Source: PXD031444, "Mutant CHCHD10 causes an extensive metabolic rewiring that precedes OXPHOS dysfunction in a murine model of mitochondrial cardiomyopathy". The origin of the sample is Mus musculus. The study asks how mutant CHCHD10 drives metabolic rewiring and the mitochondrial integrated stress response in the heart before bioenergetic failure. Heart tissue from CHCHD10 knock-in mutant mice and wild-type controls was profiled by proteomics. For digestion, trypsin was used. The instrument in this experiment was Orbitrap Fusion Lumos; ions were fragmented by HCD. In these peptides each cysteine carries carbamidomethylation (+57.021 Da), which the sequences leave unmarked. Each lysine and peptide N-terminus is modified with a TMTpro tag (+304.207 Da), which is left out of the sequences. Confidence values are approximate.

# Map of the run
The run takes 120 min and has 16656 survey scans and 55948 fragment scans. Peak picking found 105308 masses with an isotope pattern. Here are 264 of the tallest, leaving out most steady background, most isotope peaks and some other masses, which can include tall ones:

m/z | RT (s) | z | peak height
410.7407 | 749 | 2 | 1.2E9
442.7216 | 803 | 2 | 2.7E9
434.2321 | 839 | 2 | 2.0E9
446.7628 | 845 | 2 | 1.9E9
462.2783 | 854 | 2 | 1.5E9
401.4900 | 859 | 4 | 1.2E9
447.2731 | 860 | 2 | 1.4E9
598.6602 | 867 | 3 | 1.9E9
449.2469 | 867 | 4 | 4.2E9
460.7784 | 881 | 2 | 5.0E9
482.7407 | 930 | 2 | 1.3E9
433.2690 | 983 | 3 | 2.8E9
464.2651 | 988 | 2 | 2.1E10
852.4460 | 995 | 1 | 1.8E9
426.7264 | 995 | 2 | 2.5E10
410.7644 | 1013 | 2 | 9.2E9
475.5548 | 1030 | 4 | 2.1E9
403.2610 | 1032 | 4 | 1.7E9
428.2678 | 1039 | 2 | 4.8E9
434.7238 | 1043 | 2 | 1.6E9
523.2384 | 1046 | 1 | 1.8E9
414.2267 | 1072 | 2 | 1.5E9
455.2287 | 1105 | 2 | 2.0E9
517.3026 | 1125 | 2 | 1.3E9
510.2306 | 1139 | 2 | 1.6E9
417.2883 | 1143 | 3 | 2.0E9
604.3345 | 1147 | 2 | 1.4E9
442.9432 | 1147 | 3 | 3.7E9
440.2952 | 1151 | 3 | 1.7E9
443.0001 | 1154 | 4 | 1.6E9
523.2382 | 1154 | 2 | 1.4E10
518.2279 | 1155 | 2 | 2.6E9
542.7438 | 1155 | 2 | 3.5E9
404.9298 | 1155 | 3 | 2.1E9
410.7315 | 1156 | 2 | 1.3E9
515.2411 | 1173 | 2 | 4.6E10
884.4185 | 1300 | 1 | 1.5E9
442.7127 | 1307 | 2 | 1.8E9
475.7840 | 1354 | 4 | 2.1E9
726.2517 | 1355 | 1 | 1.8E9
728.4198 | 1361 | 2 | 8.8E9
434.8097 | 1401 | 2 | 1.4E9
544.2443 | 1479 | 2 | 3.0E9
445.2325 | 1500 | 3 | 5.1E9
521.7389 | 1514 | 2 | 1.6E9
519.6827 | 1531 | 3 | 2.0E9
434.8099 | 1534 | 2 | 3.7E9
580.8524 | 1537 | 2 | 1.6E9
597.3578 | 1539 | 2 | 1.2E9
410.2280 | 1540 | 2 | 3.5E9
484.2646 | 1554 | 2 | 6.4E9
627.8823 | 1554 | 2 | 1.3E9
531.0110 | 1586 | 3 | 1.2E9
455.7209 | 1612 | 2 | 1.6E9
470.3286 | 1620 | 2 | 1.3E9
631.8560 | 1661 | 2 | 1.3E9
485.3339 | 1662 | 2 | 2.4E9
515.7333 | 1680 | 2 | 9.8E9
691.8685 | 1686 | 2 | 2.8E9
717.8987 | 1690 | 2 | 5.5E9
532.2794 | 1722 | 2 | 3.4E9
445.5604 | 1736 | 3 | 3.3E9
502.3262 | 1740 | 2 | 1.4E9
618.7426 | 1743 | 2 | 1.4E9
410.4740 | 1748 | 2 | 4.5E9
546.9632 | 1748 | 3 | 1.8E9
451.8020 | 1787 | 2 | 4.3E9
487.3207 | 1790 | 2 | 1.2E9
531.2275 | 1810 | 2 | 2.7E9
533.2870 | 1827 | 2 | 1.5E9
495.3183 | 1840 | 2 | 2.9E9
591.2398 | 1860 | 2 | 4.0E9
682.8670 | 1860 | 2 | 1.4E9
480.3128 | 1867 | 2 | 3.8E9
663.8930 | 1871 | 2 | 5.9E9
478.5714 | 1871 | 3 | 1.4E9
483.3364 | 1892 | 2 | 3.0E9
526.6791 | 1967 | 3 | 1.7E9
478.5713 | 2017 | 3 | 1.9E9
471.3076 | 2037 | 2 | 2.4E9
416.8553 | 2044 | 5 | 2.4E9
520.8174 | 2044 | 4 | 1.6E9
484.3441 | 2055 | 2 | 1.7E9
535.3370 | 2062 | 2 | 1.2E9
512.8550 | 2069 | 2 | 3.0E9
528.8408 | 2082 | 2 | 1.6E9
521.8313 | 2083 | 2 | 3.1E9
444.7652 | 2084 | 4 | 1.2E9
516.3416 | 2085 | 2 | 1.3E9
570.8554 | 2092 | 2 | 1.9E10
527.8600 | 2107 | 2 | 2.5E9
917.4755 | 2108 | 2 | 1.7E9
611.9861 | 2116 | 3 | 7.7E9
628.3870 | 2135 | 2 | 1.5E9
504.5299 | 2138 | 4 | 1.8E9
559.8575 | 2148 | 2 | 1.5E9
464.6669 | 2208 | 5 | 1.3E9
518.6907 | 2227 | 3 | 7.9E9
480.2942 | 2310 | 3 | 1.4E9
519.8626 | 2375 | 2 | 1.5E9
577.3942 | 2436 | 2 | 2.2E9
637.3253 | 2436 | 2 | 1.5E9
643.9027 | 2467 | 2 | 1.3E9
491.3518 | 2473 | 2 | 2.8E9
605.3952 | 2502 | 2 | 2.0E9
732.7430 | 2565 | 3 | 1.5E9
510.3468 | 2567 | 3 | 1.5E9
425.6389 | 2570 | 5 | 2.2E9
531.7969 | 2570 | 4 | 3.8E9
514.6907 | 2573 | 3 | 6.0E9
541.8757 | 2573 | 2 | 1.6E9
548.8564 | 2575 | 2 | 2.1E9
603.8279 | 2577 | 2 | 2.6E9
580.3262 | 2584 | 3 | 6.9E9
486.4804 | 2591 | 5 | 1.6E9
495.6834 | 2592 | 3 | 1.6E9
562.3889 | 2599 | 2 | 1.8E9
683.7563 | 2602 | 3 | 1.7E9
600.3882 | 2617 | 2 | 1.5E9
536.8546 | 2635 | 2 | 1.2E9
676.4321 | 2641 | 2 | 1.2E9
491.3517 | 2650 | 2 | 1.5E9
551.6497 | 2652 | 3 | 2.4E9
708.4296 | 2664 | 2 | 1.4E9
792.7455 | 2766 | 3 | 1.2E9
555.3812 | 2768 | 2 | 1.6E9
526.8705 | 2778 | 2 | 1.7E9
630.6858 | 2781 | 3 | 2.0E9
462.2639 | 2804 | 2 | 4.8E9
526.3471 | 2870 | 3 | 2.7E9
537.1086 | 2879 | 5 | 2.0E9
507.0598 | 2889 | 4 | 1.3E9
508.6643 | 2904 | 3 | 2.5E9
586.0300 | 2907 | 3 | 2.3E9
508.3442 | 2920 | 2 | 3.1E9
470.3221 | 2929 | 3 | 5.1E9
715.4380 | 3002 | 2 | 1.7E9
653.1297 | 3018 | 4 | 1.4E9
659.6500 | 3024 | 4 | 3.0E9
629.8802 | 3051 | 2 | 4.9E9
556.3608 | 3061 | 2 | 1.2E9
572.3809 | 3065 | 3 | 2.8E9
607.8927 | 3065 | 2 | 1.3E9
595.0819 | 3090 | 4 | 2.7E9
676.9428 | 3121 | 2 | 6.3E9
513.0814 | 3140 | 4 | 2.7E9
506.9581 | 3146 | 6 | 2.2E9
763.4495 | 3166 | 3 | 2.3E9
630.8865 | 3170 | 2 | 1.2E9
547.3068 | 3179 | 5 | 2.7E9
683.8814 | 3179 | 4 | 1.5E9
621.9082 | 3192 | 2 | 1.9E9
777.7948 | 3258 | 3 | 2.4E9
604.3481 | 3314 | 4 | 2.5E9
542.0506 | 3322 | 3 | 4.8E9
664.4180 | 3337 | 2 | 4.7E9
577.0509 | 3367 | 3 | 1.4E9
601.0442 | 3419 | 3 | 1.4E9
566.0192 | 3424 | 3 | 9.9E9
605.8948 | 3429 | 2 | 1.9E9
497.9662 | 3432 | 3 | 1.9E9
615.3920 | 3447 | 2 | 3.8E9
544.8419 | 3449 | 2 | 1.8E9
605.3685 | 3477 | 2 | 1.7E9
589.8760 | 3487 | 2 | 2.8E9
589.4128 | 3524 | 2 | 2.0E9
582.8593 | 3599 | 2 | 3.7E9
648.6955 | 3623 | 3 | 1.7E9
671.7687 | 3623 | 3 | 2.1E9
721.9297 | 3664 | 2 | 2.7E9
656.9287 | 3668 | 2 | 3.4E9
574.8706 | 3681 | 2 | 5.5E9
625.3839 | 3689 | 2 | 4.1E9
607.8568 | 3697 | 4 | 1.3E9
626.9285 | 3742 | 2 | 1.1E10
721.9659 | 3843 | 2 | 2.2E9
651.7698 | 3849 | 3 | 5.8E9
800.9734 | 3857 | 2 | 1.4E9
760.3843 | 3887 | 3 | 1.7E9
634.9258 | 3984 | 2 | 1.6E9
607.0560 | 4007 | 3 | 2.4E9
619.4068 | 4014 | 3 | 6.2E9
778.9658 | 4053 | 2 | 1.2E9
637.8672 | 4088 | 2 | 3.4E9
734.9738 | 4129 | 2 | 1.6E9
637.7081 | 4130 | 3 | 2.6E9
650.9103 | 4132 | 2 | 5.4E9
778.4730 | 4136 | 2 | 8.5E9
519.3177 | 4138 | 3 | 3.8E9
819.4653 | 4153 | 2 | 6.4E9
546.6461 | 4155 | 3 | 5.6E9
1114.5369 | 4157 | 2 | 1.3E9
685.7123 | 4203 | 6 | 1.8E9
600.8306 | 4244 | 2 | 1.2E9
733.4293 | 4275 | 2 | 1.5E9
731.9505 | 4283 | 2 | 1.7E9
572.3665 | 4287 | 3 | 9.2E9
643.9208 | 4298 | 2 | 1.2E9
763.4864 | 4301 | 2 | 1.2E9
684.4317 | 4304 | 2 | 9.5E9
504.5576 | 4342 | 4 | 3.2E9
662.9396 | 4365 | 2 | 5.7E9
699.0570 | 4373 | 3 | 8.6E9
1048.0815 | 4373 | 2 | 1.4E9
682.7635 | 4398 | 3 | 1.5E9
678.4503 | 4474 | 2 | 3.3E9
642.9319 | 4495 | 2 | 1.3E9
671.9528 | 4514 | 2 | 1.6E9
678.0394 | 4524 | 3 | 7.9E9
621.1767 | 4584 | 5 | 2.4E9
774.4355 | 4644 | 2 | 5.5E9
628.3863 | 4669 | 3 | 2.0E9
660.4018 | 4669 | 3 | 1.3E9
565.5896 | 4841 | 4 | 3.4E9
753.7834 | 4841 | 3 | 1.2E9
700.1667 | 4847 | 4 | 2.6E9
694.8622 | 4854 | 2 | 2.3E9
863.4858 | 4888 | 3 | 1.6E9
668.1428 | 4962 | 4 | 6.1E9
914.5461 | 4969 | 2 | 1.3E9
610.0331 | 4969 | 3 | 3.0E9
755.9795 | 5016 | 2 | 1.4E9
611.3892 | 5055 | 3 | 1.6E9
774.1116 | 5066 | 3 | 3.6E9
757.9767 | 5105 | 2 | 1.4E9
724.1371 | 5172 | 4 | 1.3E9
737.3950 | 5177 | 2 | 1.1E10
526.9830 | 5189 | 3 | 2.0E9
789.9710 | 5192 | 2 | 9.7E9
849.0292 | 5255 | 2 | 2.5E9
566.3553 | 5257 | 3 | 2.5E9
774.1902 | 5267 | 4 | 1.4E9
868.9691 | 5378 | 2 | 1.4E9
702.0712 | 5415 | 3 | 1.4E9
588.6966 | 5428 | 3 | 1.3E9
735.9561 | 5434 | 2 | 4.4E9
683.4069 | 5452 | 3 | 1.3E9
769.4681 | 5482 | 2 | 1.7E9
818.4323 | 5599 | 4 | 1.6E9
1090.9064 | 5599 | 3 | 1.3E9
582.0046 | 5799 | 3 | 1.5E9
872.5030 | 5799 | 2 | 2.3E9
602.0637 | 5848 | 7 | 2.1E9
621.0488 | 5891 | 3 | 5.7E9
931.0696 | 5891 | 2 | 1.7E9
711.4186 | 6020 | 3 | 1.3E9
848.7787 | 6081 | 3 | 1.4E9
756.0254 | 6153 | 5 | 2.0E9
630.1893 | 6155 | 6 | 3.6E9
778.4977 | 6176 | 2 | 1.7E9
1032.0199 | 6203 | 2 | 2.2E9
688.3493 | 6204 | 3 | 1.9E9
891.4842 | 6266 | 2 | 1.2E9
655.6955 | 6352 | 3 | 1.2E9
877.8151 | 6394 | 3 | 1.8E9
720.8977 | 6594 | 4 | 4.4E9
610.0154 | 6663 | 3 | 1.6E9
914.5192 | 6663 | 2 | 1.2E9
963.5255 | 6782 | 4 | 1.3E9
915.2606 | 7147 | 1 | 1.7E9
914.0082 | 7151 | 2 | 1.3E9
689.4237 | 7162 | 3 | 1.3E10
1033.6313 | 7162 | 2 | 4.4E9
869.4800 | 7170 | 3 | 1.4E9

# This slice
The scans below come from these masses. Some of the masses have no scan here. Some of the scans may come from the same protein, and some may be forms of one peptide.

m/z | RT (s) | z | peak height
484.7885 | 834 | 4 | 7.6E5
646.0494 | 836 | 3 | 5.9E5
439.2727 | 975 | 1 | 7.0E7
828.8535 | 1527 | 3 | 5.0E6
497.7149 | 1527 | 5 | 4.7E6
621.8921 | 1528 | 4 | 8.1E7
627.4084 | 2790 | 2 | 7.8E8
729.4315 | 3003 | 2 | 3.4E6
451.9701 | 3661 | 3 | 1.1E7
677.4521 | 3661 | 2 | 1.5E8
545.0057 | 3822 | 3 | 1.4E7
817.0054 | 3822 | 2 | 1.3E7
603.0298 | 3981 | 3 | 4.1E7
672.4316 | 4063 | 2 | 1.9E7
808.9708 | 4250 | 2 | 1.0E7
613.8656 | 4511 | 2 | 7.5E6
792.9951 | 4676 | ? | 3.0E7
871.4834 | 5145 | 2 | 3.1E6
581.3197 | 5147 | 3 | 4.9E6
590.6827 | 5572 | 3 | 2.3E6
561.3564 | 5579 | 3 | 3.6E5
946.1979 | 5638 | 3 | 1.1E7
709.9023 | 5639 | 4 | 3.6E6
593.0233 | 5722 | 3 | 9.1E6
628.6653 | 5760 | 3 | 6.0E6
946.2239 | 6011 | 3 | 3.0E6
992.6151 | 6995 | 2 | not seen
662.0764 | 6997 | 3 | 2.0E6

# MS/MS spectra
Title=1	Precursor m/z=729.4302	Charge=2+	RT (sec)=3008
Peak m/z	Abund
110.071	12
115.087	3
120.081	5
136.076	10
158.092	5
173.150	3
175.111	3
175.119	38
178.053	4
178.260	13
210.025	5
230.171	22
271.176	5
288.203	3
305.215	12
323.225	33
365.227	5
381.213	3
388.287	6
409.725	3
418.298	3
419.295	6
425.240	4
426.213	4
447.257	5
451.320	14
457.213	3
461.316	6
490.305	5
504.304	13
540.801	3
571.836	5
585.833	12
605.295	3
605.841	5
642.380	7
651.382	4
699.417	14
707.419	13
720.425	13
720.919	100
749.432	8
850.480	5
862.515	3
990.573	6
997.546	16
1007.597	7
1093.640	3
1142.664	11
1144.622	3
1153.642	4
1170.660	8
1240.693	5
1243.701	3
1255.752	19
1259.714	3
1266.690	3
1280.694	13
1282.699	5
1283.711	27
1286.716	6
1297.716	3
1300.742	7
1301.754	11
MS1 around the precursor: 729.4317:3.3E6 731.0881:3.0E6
Assignment: RFTGLQYLR
Certainty: 0.99
Could also be: none
Ions assigned: 720.919 [parent-17^2+] | 175.119 [y1] | 997.546 [y8] | 504.304 [b6^2+] | 720.425 [parent-18^2+] | 305.215 [tag ion] | 585.833 [b7^2+] | 1142.664 [a7] | 136.076 [immonium Y] | 1170.660 [b7] | 749.432 [y6] | 1007.597 [b6] | 642.380 [b8^2+] | 990.573 [b6-17] | 461.316 [b1] | 271.176 [y2-17] | 158.092 [y1-17] | 120.081 [immonium F] | 850.480 [y7] | 1153.642 [b7-17] | 288.203 [y2] | 862.515 [b5-17]

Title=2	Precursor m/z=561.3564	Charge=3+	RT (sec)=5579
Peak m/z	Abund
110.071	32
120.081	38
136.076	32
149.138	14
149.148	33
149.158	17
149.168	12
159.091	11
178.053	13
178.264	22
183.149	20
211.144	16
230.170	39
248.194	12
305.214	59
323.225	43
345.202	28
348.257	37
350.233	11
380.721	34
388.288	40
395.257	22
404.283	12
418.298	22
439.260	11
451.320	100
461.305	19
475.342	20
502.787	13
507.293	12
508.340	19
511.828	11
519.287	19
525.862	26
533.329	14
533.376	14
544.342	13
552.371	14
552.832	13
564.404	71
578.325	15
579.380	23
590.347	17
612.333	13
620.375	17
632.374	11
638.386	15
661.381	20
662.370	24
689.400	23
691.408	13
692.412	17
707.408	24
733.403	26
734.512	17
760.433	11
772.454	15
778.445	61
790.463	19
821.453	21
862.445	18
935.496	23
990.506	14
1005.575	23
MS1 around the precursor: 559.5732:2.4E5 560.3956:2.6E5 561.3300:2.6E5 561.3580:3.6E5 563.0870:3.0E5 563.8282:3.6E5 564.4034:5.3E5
Assignment: MAISAVAGILK
Certainty: 0.99
Could also be: none
Ions assigned: 451.320 [y1] | 564.404 [y2] | 778.445 [b5] | 305.214 [tag ion] | 707.408 [b4] | 689.400 [b4-18] | 579.380 [y9-18^2+] | 1005.575 [b8] | 620.375 [b3] | 734.512 [y4] | 507.293 [b2] | 760.433 [b5-18]

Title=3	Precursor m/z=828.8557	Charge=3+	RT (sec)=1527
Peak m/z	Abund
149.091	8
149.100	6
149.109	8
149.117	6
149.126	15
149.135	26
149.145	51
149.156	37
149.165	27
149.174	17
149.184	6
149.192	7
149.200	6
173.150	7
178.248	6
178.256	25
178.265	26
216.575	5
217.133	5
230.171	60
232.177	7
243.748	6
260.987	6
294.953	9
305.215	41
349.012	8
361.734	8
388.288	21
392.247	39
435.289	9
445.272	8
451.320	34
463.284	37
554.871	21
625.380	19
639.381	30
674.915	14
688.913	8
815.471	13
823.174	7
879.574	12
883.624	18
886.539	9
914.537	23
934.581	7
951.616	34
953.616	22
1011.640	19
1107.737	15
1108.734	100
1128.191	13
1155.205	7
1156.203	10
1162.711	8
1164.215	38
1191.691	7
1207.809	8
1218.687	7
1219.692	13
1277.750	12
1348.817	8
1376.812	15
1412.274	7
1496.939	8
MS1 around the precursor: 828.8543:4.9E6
Assignment: SAPGGGNKVPQKK
Certainty: 0.99
Could also be: none
Ions assigned: 1108.734 [y4] | 305.215 [tag ion] | 392.247 [b1] | 463.284 [b2] | 451.320 [y1] | 639.381 [b8^2+] | 554.871 [y4^2+] | 1011.640 [y11^2+] | 883.624 [y2] | 1376.812 [b9] | 815.471 [PGGGNK internal] | 1277.750 [b8] | 435.289 [a2] | 445.272 [b2-18] | 1348.817 [a9] | 688.913 [b9^2+] | 1207.809 [y5] | 823.174 [parent-17^3+]

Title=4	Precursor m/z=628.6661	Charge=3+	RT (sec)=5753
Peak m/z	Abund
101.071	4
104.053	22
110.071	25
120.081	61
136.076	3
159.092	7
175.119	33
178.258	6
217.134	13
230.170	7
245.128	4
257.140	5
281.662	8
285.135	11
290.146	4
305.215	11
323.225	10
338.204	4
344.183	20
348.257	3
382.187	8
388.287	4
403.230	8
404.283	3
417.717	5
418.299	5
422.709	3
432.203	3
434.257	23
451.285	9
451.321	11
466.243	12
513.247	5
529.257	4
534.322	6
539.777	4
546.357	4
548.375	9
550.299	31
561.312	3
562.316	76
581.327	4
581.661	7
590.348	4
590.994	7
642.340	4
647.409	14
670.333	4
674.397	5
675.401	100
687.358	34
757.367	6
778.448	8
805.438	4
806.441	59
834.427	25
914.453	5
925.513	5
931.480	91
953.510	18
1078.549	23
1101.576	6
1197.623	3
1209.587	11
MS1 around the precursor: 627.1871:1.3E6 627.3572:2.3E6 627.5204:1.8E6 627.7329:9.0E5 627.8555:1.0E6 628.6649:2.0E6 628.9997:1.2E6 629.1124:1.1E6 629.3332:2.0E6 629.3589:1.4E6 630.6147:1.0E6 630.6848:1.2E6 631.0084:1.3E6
Assignment: EQLMFPFHFLDR
Certainty: 0.99
Could also be: none
Ions assigned: 675.401 [b3] | 931.480 [y7] | 562.316 [b2] | 120.081 [immonium F] | 806.441 [b4] | 687.358 [y5] | 175.119 [y1] | 550.299 [y4] | 110.071 [immonium H] | 834.427 [y6] | 434.257 [b1] | 1078.549 [y8] | 104.053 [immonium M] | 344.183 [y5^2+] | 953.510 [b5] | 647.409 [a3] | 217.134 [FP-28 internal] | 466.243 [y7^2+] | 285.135 [FH internal] | 305.215 [tag ion] | 1209.587 [y9] | 382.187 [PFH internal] | 403.230 [y3] | 778.448 [a4] | 534.322 [a2] | 757.367 [PFHFLD internal] | 925.513 [a5] | 914.453 [y7-17] | 257.140 [FH-28 internal] | 417.717 [y6^2+] | 513.247 [HFLD internal] | 539.777 [y8^2+] | 529.257 [FPFH internal] | 290.146 [y2] | 101.071 [immonium Q] | 245.128 [FP internal] | 642.340 [PFHFL internal] | 670.333 [y5-17] | 432.203 [FHF internal] | 1197.623 [b7]

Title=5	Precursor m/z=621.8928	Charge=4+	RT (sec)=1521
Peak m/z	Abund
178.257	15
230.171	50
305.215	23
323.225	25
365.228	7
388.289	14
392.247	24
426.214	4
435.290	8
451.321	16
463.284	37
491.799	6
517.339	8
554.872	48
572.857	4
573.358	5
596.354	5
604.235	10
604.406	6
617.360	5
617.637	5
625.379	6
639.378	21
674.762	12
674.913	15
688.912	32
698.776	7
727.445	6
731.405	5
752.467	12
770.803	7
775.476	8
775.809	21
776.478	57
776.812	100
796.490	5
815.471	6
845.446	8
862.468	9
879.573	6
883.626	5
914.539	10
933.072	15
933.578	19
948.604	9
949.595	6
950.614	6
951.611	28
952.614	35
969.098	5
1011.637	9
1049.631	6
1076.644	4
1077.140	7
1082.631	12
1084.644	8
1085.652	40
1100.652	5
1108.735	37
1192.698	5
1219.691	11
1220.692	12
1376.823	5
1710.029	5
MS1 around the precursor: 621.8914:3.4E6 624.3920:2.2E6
The same neutral mass as scan 3, in a different charge state and at about the same time. Shared peaks include scan 3's b8^2+, b9, b9^2+, y1, y2, y4, y4^2+ and y11^2+.
Assignment: SAPGGGNKVPQKK
Certainty: 0.99
Could also be: none
Ions assigned: 554.872 [y4^2+] | 463.284 [b2] | 1108.735 [y4] | 688.912 [b9^2+] | 392.247 [b1] | 305.215 [tag ion] | 639.378 [b8^2+] | 451.321 [y1] | 674.762 [y11^3+] | 1011.637 [y11^2+] | 435.290 [a2] | 845.446 [b7] | 604.406 [y5^2+] | 815.471 [PGGGNK internal] | 731.405 [b6] | 883.626 [y2] | 617.637 [parent-17^4+] | 1376.823 [b9] | 617.360 [b4]

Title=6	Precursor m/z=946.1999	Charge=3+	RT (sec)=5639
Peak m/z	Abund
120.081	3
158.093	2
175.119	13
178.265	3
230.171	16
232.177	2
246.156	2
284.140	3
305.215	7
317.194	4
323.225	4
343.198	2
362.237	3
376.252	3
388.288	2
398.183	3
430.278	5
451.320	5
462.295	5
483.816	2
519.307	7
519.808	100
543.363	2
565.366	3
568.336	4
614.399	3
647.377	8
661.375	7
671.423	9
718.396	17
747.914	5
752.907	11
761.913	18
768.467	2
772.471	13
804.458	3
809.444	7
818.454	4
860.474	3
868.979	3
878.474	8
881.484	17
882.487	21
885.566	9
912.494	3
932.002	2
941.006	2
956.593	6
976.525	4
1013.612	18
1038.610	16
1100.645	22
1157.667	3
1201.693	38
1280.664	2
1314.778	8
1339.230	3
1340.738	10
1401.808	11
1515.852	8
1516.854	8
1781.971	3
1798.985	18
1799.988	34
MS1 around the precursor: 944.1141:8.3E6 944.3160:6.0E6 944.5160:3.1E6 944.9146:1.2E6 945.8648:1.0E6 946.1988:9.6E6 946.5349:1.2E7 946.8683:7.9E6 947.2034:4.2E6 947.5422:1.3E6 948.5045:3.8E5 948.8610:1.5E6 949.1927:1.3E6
Assignment: GKEDPWNSITSGALTGAILAAR
Certainty: 0.99
Could also be: none
Ions assigned: 519.808 [b4^2+] | 1201.693 [y13] | 1799.988 [y18 isotope] | 1100.645 [y12] | 1798.985 [y18] | 761.913 [b8^2+] | 1013.612 [y11] | 718.396 [b7^2+] | 1038.610 [b4] | 772.471 [y8] | 175.119 [y1] | 1401.808 [y15] | 752.907 [b8-18^2+] | 671.423 [y7] | 1516.854 [y16 isotope] | 1515.852 [y16] | 1314.778 [y14] | 661.375 [b6^2+] | 809.444 [b9-18^2+] | 305.215 [tag ion] | 956.593 [y10] | 462.295 [b3^2+] | 430.278 [y4] | 818.454 [b9^2+] | 568.336 [b5^2+] | 317.194 [y3] | 976.525 [b13^2+] | 860.474 [b10-17^2+] | 1781.971 [y18-17] | 398.183 [PWN internal] | 362.237 [b1] | 284.140 [PW internal] | 614.399 [y6] | 868.979 [b10^2+] | 912.494 [b11^2+] | 543.363 [y5] | 246.156 [y2] | 941.006 [b12^2+] | 343.198 [GALT internal] | 932.002 [b12-18^2+] | 158.093 [y1-17]

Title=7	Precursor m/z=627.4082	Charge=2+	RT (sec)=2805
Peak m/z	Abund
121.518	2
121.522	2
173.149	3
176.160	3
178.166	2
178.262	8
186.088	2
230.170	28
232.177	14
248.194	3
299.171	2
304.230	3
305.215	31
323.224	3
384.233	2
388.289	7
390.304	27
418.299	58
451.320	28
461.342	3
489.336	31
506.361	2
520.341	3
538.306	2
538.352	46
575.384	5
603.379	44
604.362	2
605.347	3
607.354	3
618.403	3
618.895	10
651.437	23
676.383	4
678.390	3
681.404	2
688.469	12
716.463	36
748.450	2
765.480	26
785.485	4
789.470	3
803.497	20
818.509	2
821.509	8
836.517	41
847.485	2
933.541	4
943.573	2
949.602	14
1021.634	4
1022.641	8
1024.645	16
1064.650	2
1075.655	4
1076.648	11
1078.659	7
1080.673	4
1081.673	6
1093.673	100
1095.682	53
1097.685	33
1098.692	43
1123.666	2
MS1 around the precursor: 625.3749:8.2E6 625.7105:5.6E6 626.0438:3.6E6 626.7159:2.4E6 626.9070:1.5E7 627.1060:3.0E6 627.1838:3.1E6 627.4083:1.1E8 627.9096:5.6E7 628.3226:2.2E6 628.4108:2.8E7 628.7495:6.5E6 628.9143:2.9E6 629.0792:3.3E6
Assignment: LAGGISK
Certainty: 0.65
Could also be: LGAGISK (prob. 0.05)
Ions assigned for the leading candidate: 418.299 [b1] | 538.352 [y2] | 603.379 [b4] | 836.517 [y6] | 716.463 [b5] | 489.336 [b2] | 305.215 [tag ion] | 451.320 [y1] | 390.304 [a1] | 765.480 [y5] | 651.437 [y3] | 803.497 [b6] | 688.469 [a5] | 618.895 [parent-17^2+] | 575.384 [a4] | 785.485 [b6-18] | 618.403 [parent-18^2+] | 461.342 [a2] | 520.341 [y2-18] | 748.450 [y5-17] | 818.509 [y6-18] | 299.171 [AGGI internal] | 186.088 [AGG internal]

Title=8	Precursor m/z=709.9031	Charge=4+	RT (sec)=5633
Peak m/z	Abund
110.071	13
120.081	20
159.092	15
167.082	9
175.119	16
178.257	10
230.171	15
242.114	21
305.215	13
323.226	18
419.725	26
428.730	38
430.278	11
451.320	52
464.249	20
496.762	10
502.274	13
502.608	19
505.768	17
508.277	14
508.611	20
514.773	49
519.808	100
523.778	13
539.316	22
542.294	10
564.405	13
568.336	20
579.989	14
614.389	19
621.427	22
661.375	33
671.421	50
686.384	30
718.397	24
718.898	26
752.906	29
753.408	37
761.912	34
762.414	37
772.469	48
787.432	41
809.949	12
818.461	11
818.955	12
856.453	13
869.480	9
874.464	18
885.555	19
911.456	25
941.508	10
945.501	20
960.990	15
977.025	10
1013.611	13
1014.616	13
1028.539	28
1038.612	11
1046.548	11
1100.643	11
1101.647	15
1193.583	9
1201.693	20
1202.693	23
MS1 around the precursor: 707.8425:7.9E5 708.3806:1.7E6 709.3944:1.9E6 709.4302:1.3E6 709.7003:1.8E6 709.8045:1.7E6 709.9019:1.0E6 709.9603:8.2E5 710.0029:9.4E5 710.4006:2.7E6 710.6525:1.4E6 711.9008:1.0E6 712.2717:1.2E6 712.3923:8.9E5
The same neutral mass as scan 6, in a different charge state and at about the same time. Shared peaks include scan 6's b9^2+, y1, y4, y7, y8, y11, y12 and y13.
Assignment: GKEDPWNSITSGALTGAILAAR
Certainty: 0.99
Could also be: none
Ions assigned: 519.808 [b4^2+] | 671.421 [y7] | 772.469 [y8] | 762.414 [b8^2+ isotope] | 753.408 [b8-18^2+ isotope] | 761.912 [b8^2+] | 661.375 [b6^2+] | 752.906 [b8-18^2+] | 718.898 [b7^2+ isotope] | 718.397 [b7^2+] | 1202.693 [y13 isotope] | 1201.693 [y13] | 568.336 [b5^2+] | 885.555 [y9] | 175.119 [y1] | 1101.647 [y12 isotope] | 159.092 [immonium W] | 1014.616 [y11 isotope] | 305.215 [tag ion] | 1013.611 [y11] | 430.278 [y4] | 1038.612 [b4] | 1100.643 [y12] | 818.461 [b9^2+]

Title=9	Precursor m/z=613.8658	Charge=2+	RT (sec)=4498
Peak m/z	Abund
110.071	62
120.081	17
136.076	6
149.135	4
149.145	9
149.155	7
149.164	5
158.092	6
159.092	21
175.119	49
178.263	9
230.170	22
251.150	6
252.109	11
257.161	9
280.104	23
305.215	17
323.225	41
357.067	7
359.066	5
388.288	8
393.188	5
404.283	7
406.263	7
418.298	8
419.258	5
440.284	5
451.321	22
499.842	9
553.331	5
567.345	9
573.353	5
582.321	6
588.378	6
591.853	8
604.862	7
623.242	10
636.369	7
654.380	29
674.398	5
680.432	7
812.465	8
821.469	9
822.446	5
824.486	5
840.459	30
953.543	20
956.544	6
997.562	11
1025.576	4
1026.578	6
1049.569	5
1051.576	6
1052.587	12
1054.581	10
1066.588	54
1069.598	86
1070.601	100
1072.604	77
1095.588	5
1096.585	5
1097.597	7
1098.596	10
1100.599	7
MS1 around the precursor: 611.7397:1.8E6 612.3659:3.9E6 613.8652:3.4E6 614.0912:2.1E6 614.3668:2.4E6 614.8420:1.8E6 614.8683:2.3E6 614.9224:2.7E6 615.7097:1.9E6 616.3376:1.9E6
Assignment: TFTWLVR
Certainty: 0.99
Could also be: none
Ions assigned: 175.119 [y1] | 840.459 [b4] | 654.380 [b3] | 159.092 [immonium W] | 953.543 [b5] | 120.081 [immonium F] | 305.215 [tag ion] | 257.161 [y2-17] | 821.469 [y6] | 812.465 [a4] | 636.369 [b3-18] | 406.263 [b1] | 604.862 [parent-18^2+] | 158.092 [y1-17] | 822.446 [b4-18] | 674.398 [y5] | 573.353 [y4] | 553.331 [b2]

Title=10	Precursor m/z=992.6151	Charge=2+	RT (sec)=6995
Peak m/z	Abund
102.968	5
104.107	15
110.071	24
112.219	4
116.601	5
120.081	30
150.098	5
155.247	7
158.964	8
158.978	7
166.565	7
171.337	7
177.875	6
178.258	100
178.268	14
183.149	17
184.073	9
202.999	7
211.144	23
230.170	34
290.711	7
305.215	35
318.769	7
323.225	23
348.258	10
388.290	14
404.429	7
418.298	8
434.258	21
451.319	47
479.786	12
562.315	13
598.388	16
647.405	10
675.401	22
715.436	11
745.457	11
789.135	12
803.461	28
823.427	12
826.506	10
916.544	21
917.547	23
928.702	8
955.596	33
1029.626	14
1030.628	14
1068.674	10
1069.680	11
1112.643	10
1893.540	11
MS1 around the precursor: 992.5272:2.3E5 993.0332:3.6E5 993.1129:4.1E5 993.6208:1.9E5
Assignment: EQLQLLPLFFK
Certainty: 0.99
Could also be: none
Ions assigned: 451.319 [y1] | 305.215 [tag ion] | 955.596 [y5] | 120.081 [immonium F] | 803.461 [b4] | 917.547 [b5 isotope] | 675.401 [b3] | 434.258 [b1] | 916.544 [b5] | 598.388 [y2] | 1030.628 [b6 isotope] | 1029.626 [b6] | 562.315 [b2] | 1069.680 [y6 isotope] | 745.457 [y3] | 1068.674 [y6] | 647.405 [a3]

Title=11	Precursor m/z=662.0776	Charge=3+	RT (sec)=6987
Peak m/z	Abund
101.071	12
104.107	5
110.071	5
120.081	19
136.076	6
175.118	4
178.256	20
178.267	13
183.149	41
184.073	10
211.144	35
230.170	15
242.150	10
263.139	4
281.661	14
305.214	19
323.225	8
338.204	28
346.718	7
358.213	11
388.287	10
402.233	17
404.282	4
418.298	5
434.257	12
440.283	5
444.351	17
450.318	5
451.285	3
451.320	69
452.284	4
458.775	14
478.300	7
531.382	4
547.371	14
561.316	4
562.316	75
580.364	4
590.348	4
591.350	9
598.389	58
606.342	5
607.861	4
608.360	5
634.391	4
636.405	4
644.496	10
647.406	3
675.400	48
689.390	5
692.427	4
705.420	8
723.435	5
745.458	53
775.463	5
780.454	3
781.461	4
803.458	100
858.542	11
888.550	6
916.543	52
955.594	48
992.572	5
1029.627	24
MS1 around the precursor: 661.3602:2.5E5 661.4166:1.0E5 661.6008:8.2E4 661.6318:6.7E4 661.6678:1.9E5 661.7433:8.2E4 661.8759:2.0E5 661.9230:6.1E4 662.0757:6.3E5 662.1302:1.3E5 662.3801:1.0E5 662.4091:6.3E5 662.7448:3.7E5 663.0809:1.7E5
The same neutral mass as scan 10, in a different charge state and at about the same time. Recurring here: scan 10's b3, b4, b5, b6, y1, y2, y3 and y5.
Assignment: EQLQLLPLFFK
Certainty: 0.99
Could also be: none
Ions assigned: 803.458 [b4] | 562.316 [b2] | 451.320 [y1] | 598.389 [y2] | 745.458 [y3] | 916.543 [b5] | 955.594 [y5] | 675.400 [b3] | 183.149 [LP-28 internal] | 211.144 [LP internal] | 1029.627 [b6] | 120.081 [immonium F] | 305.214 [tag ion] | 101.071 [immonium Q] | 434.257 [b1] | 858.542 [y4] | 358.213 [PLF internal] | 242.150 [QL internal] | 478.300 [y5^2+] | 888.550 [a5] | 775.463 [a4] | 452.284 [QLLP internal] | 647.406 [a3]

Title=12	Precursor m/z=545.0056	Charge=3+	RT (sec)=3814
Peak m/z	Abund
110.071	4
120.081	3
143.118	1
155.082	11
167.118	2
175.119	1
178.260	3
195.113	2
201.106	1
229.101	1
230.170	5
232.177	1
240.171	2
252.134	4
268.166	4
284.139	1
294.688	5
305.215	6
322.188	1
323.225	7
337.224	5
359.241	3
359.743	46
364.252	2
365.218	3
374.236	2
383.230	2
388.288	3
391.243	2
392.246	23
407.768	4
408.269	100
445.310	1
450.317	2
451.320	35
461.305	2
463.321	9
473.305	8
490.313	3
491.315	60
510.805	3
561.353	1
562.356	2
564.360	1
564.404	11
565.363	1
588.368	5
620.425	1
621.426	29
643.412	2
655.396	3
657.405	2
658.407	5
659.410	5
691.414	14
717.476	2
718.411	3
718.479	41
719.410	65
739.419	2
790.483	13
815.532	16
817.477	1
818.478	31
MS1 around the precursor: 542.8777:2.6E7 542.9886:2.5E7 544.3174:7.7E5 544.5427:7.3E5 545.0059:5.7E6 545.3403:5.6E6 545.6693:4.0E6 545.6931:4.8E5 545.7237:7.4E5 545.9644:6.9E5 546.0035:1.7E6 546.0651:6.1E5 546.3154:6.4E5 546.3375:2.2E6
Assignment: SVPMVPPGIK
Certainty: 0.99
Could also be: none
Ions assigned: 408.269 [y5^2+] | 719.410 [b4] | 491.315 [b2] | 359.743 [y4^2+] | 718.479 [y4] | 451.320 [y1] | 818.478 [b5] | 621.426 [y3] | 392.246 [b1] | 815.532 [y5] | 691.414 [a4] | 790.483 [a5] | 564.404 [y2] | 155.082 [PG internal] | 463.321 [a2] | 473.305 [b2-18] | 305.215 [tag ion] | 588.368 [b3] | 252.134 [PPG internal] | 268.166 [PGI internal] | 365.218 [PPGI internal] | 195.113 [PP internal] | 364.252 [a1] | 167.118 [PP-28 internal] | 229.101 [PM internal] | 201.106 [PM-28 internal]

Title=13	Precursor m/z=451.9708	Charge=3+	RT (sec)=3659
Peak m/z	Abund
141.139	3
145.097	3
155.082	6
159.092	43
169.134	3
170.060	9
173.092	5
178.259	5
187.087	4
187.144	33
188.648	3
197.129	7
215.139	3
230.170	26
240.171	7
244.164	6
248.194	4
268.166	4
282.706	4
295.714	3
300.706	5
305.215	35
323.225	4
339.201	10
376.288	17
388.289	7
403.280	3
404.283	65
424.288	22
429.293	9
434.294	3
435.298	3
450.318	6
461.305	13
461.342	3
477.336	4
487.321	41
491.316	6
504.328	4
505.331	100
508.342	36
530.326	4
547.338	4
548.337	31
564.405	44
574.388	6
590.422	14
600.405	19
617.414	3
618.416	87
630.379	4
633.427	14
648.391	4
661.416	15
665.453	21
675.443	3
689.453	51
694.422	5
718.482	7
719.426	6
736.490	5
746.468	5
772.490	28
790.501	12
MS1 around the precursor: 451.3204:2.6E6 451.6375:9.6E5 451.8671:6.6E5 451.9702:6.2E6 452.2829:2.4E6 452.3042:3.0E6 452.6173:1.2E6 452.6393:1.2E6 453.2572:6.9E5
Assignment: VTLATLK
Certainty: 0.98
Could also be: none
Ions assigned: 505.331 [b2] | 618.416 [b3] | 404.283 [b1] | 689.453 [b4] | 564.405 [y2] | 487.321 [b2-18] | 305.215 [tag ion] | 187.144 [TL-28 internal] | 772.490 [b5-18] | 665.453 [y3] | 600.405 [b3-18] | 376.288 [a1] | 590.422 [a3] | 790.501 [b5] | 718.482 [y4-18] | 197.129 [TL-18 internal] | 155.082 [AT-18 internal] | 173.092 [AT internal] | 736.490 [y4] | 282.706 [y2^2+] | 477.336 [a2] | 215.139 [TL internal] | 145.097 [AT-28 internal] | 434.294 [y1-17]

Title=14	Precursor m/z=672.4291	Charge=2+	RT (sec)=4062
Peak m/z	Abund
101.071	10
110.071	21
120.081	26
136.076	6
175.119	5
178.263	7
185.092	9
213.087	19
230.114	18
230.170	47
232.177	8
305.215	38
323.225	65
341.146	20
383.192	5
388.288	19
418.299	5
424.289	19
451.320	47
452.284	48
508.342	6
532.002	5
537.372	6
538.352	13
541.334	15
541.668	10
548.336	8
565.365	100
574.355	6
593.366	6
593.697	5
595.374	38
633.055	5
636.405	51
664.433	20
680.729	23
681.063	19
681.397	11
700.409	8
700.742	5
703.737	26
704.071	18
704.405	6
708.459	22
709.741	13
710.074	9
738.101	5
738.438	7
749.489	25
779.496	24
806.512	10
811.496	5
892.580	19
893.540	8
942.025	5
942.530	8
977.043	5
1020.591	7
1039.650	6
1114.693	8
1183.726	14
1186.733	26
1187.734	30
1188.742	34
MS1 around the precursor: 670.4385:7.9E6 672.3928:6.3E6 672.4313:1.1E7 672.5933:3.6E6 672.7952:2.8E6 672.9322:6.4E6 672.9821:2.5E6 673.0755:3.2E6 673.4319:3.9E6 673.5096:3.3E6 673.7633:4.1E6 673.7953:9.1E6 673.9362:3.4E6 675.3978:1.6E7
Assignment: FLALGSK
Certainty: 0.98
Could also be: none
Ions assigned: 565.365 [b2] | 636.405 [b3] | 452.284 [b1] | 451.320 [y1] | 595.374 [y3] | 305.215 [tag ion] | 120.081 [immonium F] | 749.489 [b4] | 779.496 [y5] | 708.459 [y4] | 892.580 [y6] | 424.289 [a1] | 538.352 [y2] | 806.512 [b5] | 893.540 [b6] | 537.372 [a2]

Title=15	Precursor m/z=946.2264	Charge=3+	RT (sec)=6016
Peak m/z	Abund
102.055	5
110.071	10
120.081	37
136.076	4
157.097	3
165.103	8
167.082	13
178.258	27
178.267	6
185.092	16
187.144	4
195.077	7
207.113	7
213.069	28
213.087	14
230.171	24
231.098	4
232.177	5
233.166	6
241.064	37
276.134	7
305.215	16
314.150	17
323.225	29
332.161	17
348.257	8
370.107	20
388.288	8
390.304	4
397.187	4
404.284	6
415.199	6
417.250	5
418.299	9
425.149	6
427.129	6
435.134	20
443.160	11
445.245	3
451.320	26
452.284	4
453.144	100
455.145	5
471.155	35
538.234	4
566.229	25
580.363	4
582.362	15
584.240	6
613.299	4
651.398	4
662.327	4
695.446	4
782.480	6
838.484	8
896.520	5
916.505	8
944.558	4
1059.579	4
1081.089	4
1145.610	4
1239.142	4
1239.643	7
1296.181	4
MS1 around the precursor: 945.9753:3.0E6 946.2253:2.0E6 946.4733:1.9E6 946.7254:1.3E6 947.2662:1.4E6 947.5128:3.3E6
Assignment: VVDIYSKFDVINLAAEK
Certainty: 0.90
Could also be: none
Ions assigned: 120.081 [immonium F] | 451.320 [y1] | 305.215 [tag ion] | 838.484 [b9^2+] | 404.284 [b1] | 102.055 [immonium E] | 580.363 [y2] | 136.076 [immonium Y] | 944.558 [b11^2+] | 651.398 [y3]

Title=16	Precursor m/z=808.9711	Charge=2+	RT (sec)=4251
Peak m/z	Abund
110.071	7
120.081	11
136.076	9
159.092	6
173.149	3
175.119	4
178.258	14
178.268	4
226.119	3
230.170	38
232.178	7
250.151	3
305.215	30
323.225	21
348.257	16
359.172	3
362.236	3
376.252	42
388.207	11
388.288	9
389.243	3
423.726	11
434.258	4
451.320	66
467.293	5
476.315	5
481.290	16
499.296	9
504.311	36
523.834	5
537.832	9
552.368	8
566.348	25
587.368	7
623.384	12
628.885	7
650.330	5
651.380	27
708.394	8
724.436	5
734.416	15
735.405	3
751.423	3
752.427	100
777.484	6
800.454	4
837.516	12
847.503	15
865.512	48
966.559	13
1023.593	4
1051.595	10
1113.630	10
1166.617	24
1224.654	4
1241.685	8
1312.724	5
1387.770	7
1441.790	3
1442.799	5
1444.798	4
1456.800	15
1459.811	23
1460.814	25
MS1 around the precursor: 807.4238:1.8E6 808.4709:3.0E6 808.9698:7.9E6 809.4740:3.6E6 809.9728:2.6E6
Assignment: AQFTIWDK
Certainty: 0.99
Could also be: none
Ions assigned: 752.427 [b4] | 451.320 [y1] | 865.512 [b5] | 376.252 [b1] | 504.311 [b2] | 305.215 [tag ion] | 651.380 [b3] | 566.348 [y2] | 1166.617 [b7] | 348.257 [a1] | 847.503 [b5-18] | 734.416 [b4-18] | 966.559 [y5] | 623.384 [a3] | 837.516 [a5] | 120.081 [immonium F] | 1113.630 [y6] | 1051.595 [b6] | 1241.685 [y7] | 159.092 [immonium W] | 724.436 [a4] | 476.315 [a2] | 1224.654 [y7-17] | 1023.593 [a6] | 800.454 [parent-17^2+] | 735.405 [b4-17]

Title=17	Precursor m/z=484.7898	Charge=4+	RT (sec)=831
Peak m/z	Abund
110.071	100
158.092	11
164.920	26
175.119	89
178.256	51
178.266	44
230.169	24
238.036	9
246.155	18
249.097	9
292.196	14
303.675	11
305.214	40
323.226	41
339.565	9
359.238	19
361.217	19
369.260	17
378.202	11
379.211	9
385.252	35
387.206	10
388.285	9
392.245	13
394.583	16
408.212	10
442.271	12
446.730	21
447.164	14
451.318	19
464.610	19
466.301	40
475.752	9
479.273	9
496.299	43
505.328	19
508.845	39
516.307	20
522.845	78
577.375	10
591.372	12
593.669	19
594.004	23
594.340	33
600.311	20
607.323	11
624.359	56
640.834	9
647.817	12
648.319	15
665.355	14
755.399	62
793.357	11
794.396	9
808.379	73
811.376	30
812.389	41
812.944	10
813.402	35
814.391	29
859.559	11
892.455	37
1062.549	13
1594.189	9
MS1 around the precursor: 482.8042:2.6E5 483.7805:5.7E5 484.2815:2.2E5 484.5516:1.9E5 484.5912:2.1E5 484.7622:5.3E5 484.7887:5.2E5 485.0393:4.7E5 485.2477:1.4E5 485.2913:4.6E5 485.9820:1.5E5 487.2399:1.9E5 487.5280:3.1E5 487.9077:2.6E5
Assignment: KHGIHMQHIAR
Certainty: 0.99
Could also be: none
Ions assigned: 110.071 [immonium H] | 175.119 [y1] | 522.845 [b4^2+] | 755.399 [y6] | 624.359 [y5] | 496.299 [y4] | 466.301 [b3^2+] | 305.214 [tag ion] | 892.455 [y7] | 446.730 [y7^2+] | 600.311 [y10^2+] | 359.238 [y3] | 246.155 [y2] | 369.260 [b1^2+] | 394.583 [b5^3+] | 292.196 [b2^3+] | 1062.549 [y9] | 591.372 [b5^2+] | 378.202 [y6^2+] | 158.092 [y1-17] | 607.323 [y5-17] | 479.273 [y4-17]

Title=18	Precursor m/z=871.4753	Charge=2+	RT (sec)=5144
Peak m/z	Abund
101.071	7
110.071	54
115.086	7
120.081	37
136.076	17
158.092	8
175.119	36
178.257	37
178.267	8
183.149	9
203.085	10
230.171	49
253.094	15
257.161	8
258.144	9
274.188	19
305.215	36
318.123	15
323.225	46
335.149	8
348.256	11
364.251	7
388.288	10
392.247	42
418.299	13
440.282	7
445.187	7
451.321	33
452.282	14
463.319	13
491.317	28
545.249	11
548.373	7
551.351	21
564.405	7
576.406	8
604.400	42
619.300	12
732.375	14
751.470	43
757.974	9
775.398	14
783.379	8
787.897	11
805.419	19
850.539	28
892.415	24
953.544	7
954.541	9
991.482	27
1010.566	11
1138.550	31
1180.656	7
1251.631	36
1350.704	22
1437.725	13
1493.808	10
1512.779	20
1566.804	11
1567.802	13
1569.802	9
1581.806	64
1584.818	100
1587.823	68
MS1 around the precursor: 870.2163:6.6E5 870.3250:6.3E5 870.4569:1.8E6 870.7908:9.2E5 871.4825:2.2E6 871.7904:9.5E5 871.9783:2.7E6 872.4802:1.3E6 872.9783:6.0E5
Assignment: SVLFVCLGNICR
Certainty: 0.99
Could also be: none
Ions assigned: 751.470 [b4] | 604.400 [b3] | 392.247 [b1] | 120.081 [immonium F] | 175.119 [y1] | 1251.631 [y10] | 305.215 [tag ion] | 1138.550 [y9] | 850.539 [b5] | 491.317 [b2] | 991.482 [y8] | 892.415 [y7] | 1350.704 [y11] | 318.123 [y2-17] | 732.375 [y6] | 463.319 [a2] | 619.300 [y5] | 545.249 [y4-17] | 1010.566 [b6] | 335.149 [y2] | 158.092 [y1-17] | 576.406 [a3] | 1180.656 [b8] | 445.187 [CLGN internal] | 364.251 [a1]

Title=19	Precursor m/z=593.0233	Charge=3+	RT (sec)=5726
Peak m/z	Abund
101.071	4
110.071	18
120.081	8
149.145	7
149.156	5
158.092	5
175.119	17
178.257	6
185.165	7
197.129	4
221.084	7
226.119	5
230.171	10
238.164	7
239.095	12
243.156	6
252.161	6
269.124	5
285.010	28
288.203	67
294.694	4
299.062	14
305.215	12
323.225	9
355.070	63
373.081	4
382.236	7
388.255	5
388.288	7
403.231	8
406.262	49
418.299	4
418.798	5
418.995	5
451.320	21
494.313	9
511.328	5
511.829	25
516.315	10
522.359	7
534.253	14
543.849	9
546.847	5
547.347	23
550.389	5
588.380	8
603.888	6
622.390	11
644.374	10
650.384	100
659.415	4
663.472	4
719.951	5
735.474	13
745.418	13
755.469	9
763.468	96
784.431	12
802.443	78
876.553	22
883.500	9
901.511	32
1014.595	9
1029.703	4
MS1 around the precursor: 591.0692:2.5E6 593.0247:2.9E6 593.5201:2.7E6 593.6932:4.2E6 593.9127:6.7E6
Assignment: TPFLLVGTQIDLR
Certainty: 0.99
Could also be: none
Ions assigned: 650.384 [b3] | 763.468 [b4] | 802.443 [y7] | 288.203 [y2] | 406.262 [b1] | 901.511 [y8] | 876.553 [b5] | 175.119 [y1] | 745.418 [y6] | 735.474 [a4] | 784.431 [y7-18] | 305.215 [tag ion] | 622.390 [a3] | 516.315 [y4] | 644.374 [y5] | 1014.595 [y9] | 883.500 [y8-18] | 403.231 [y3] | 120.081 [immonium F] | 158.092 [y1-17] | 101.071 [immonium Q]

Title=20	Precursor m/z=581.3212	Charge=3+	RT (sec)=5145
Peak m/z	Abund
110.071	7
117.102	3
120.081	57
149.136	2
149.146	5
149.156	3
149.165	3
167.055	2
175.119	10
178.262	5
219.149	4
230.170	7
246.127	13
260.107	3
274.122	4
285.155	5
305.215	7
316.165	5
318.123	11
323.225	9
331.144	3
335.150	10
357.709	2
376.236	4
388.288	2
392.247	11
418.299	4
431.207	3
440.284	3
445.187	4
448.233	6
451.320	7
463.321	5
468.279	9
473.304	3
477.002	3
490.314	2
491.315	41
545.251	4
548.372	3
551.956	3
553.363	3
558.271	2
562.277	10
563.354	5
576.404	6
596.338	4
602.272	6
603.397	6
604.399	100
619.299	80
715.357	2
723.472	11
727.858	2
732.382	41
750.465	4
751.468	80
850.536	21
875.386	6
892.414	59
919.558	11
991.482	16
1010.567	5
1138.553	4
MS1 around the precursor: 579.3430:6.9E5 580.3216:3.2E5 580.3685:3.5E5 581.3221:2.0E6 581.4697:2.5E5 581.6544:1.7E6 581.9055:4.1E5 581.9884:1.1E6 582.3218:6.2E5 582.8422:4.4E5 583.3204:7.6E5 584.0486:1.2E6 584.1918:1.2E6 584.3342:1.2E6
The same neutral mass as scan 18, in a different charge state and at about the same time. Shared peaks include that scan's b6, y1, y2, y5, y6, y7, y8 and y9.
Assignment: SVLFVCLGNICR
Certainty: 0.99
Could also be: none
Ions assigned: 604.399 [b3] | 751.468 [b4] | 619.299 [y5] | 892.414 [y7] | 120.081 [immonium F] | 491.315 [b2] | 732.382 [y6] | 850.536 [b5] | 991.482 [y8] | 246.127 [CL-28 internal] | 392.247 [b1] | 318.123 [y2-17] | 723.472 [a4] | 175.119 [y1] | 562.277 [y4] | 335.150 [y2] | 305.215 [tag ion] | 576.404 [a3] | 875.386 [y7-17] | 448.233 [y3] | 602.272 [y5-17] | 463.321 [a2] | 285.155 [LGN internal] | 1010.567 [b6] | 445.187 [CLGN internal] | 1138.553 [y9] | 545.251 [y4-17] | 274.122 [CL internal] | 260.107 [VC internal] | 473.304 [b2-18] | 431.207 [y3-17] | 331.144 [CLG internal] | 715.357 [y6-17]

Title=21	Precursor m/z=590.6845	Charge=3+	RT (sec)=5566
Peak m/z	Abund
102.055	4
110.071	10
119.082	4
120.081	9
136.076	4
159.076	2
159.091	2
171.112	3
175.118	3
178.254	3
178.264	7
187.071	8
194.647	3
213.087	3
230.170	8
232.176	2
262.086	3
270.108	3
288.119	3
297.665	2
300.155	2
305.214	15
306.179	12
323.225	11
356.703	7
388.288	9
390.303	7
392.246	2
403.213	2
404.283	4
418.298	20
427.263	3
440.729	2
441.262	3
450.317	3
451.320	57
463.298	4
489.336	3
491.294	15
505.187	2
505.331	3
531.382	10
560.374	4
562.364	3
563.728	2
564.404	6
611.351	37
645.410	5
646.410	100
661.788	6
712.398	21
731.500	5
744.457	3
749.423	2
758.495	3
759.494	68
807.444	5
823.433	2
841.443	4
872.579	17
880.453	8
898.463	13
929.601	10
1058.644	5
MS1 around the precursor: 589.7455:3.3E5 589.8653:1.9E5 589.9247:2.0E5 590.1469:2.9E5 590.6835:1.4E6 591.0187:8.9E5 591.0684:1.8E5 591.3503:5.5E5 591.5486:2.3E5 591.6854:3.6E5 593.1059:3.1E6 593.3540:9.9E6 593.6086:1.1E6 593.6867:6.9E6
Assignment: ILDILGETCK
Certainty: 0.99
Could also be: none
Ions assigned: 646.410 [b3] | 759.494 [b4] | 451.320 [y1] | 611.351 [y2] | 712.398 [y3] | 418.298 [b1] | 872.579 [b5] | 305.214 [tag ion] | 898.463 [y5] | 306.179 [y2^2+] | 531.382 [b2] | 929.601 [b6] | 187.071 [GE internal] | 880.453 [y5-18] | 356.703 [y3^2+] | 390.303 [a1] | 1058.644 [b7] | 731.500 [a4] | 841.443 [y4] | 102.055 [immonium E] | 262.086 [TC internal] | 288.119 [GET internal] | 270.108 [GET-18 internal] | 171.112 [LG internal] | 440.729 [y5-18^2+] | 297.665 [y2-17^2+] | 159.076 [GE-28 internal] | 300.155 [LGE internal] | 823.433 [y4-18]

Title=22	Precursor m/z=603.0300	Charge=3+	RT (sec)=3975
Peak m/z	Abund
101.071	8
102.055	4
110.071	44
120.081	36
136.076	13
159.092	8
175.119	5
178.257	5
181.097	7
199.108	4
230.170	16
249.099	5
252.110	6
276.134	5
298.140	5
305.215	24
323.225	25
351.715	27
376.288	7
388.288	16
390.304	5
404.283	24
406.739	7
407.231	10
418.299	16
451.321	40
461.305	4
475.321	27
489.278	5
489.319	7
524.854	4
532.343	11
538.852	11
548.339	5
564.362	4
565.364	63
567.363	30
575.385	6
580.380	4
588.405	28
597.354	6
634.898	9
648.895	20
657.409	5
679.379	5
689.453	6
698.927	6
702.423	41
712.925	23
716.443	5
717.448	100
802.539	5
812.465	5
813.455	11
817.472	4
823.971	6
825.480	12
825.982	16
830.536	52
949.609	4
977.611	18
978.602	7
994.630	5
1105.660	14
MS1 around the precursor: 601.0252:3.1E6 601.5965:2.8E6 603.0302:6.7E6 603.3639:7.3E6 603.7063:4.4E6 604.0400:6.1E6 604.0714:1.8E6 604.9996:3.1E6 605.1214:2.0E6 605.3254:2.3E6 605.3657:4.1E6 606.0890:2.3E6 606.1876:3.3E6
Assignment: VALEIFQHNK
Certainty: 0.99
Could also be: none
Ions assigned: 717.448 [b4] | 565.364 [y2] | 830.536 [b5] | 110.071 [immonium H] | 702.423 [y3] | 451.321 [y1] | 120.081 [immonium F] | 588.405 [b3] | 351.715 [y3^2+] | 475.321 [b2] | 305.215 [tag ion] | 404.283 [b1] | 1105.660 [b7] | 813.455 [y4-17] | 407.231 [y4-17^2+] | 101.071 [immonium Q] | 376.288 [a1] | 689.453 [a4] | 597.354 [parent-17^3+] | 252.110 [HN internal] | 276.134 [FQ internal] | 489.278 [y5^2+] | 802.539 [a5] | 548.339 [y2-17] | 102.055 [immonium E]

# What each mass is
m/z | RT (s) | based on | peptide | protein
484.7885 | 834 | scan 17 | KHGIHMQHIAR | Acp1
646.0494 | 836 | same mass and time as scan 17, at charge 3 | KHGIHMQHIAR | Acp1
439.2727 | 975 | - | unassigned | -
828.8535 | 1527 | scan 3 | SAPGGGNKVPQKK | Npm1
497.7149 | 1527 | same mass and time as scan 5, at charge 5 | SAPGGGNKVPQKK | Npm1
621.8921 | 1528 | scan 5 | SAPGGGNKVPQKK | Npm1
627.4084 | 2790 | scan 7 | LAGGISK (uncertain) | -
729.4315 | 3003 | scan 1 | RFTGLQYLR | Lum
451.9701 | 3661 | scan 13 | VTLATLK | Npm1
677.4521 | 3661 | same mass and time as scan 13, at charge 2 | VTLATLK | Npm1
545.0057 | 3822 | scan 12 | SVPMVPPGIK | Lum
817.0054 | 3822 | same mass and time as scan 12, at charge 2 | SVPMVPPGIK | Lum
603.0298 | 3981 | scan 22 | VALEIFQHNK | Mrpl39
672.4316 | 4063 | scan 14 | FLALGSK | Epb41 (or a close relative)
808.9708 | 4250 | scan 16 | AQFTIWDK | Mrpl39
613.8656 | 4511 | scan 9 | TFTWLVR | Myo1c
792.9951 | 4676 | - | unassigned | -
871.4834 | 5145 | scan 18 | SVLFVCLGNICR | Acp1
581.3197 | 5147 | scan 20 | SVLFVCLGNICR | Acp1
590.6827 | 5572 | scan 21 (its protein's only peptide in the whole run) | ILDILGETCK | Safb (or a close relative) (rests on one peptide)
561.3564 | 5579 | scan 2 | MAISAVAGILK | Psme4
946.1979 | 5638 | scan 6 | GKEDPWNSITSGALTGAILAAR | Timm17a
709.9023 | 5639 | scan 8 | GKEDPWNSITSGALTGAILAAR | Timm17a
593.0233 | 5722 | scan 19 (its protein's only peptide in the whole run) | TPFLLVGTQIDLR | Cdc42 (rests on one peptide)
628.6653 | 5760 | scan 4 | EQLMFPFHFLDR | Mrps9
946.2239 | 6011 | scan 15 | VVDIYSKFDVINLAAEK | Prkag1 (or a close relative)
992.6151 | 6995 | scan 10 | EQLQLLPLFFK | Psme4
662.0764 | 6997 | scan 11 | EQLQLLPLFFK | Psme4

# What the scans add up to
- Scans 1 and 12: 2 peptides of Lumican (Lum, P51885). These scans cover residues 60-69 and 227-235 of its 338 residues.
- Scans 2, 10 and 11: 2 peptides of Proteasome activator complex subunit 4 (Psme4, Q5SSW2). These scans cover residues 1203-1213 and 1595-1605 of its 1843 residues.
- Scans 3, 5 and 13: 2 peptides of Nucleophosmin (Npm1, Q61937). These scans cover residues 74-80 and 143-155 of its 292 residues.
- Scans 16 and 22: 2 peptides of Large ribosomal subunit protein mL39 (Mrpl39, Q9JKF7). These scans cover residues 222-231 and 305-312 of its 336 residues.
- Scans 17, 18 and 20: 2 peptides of Low molecular weight phosphotyrosine protein phosphatase (Acp1, Q9D358). These scans cover residues 8-19 and 66-76 of its 158 residues.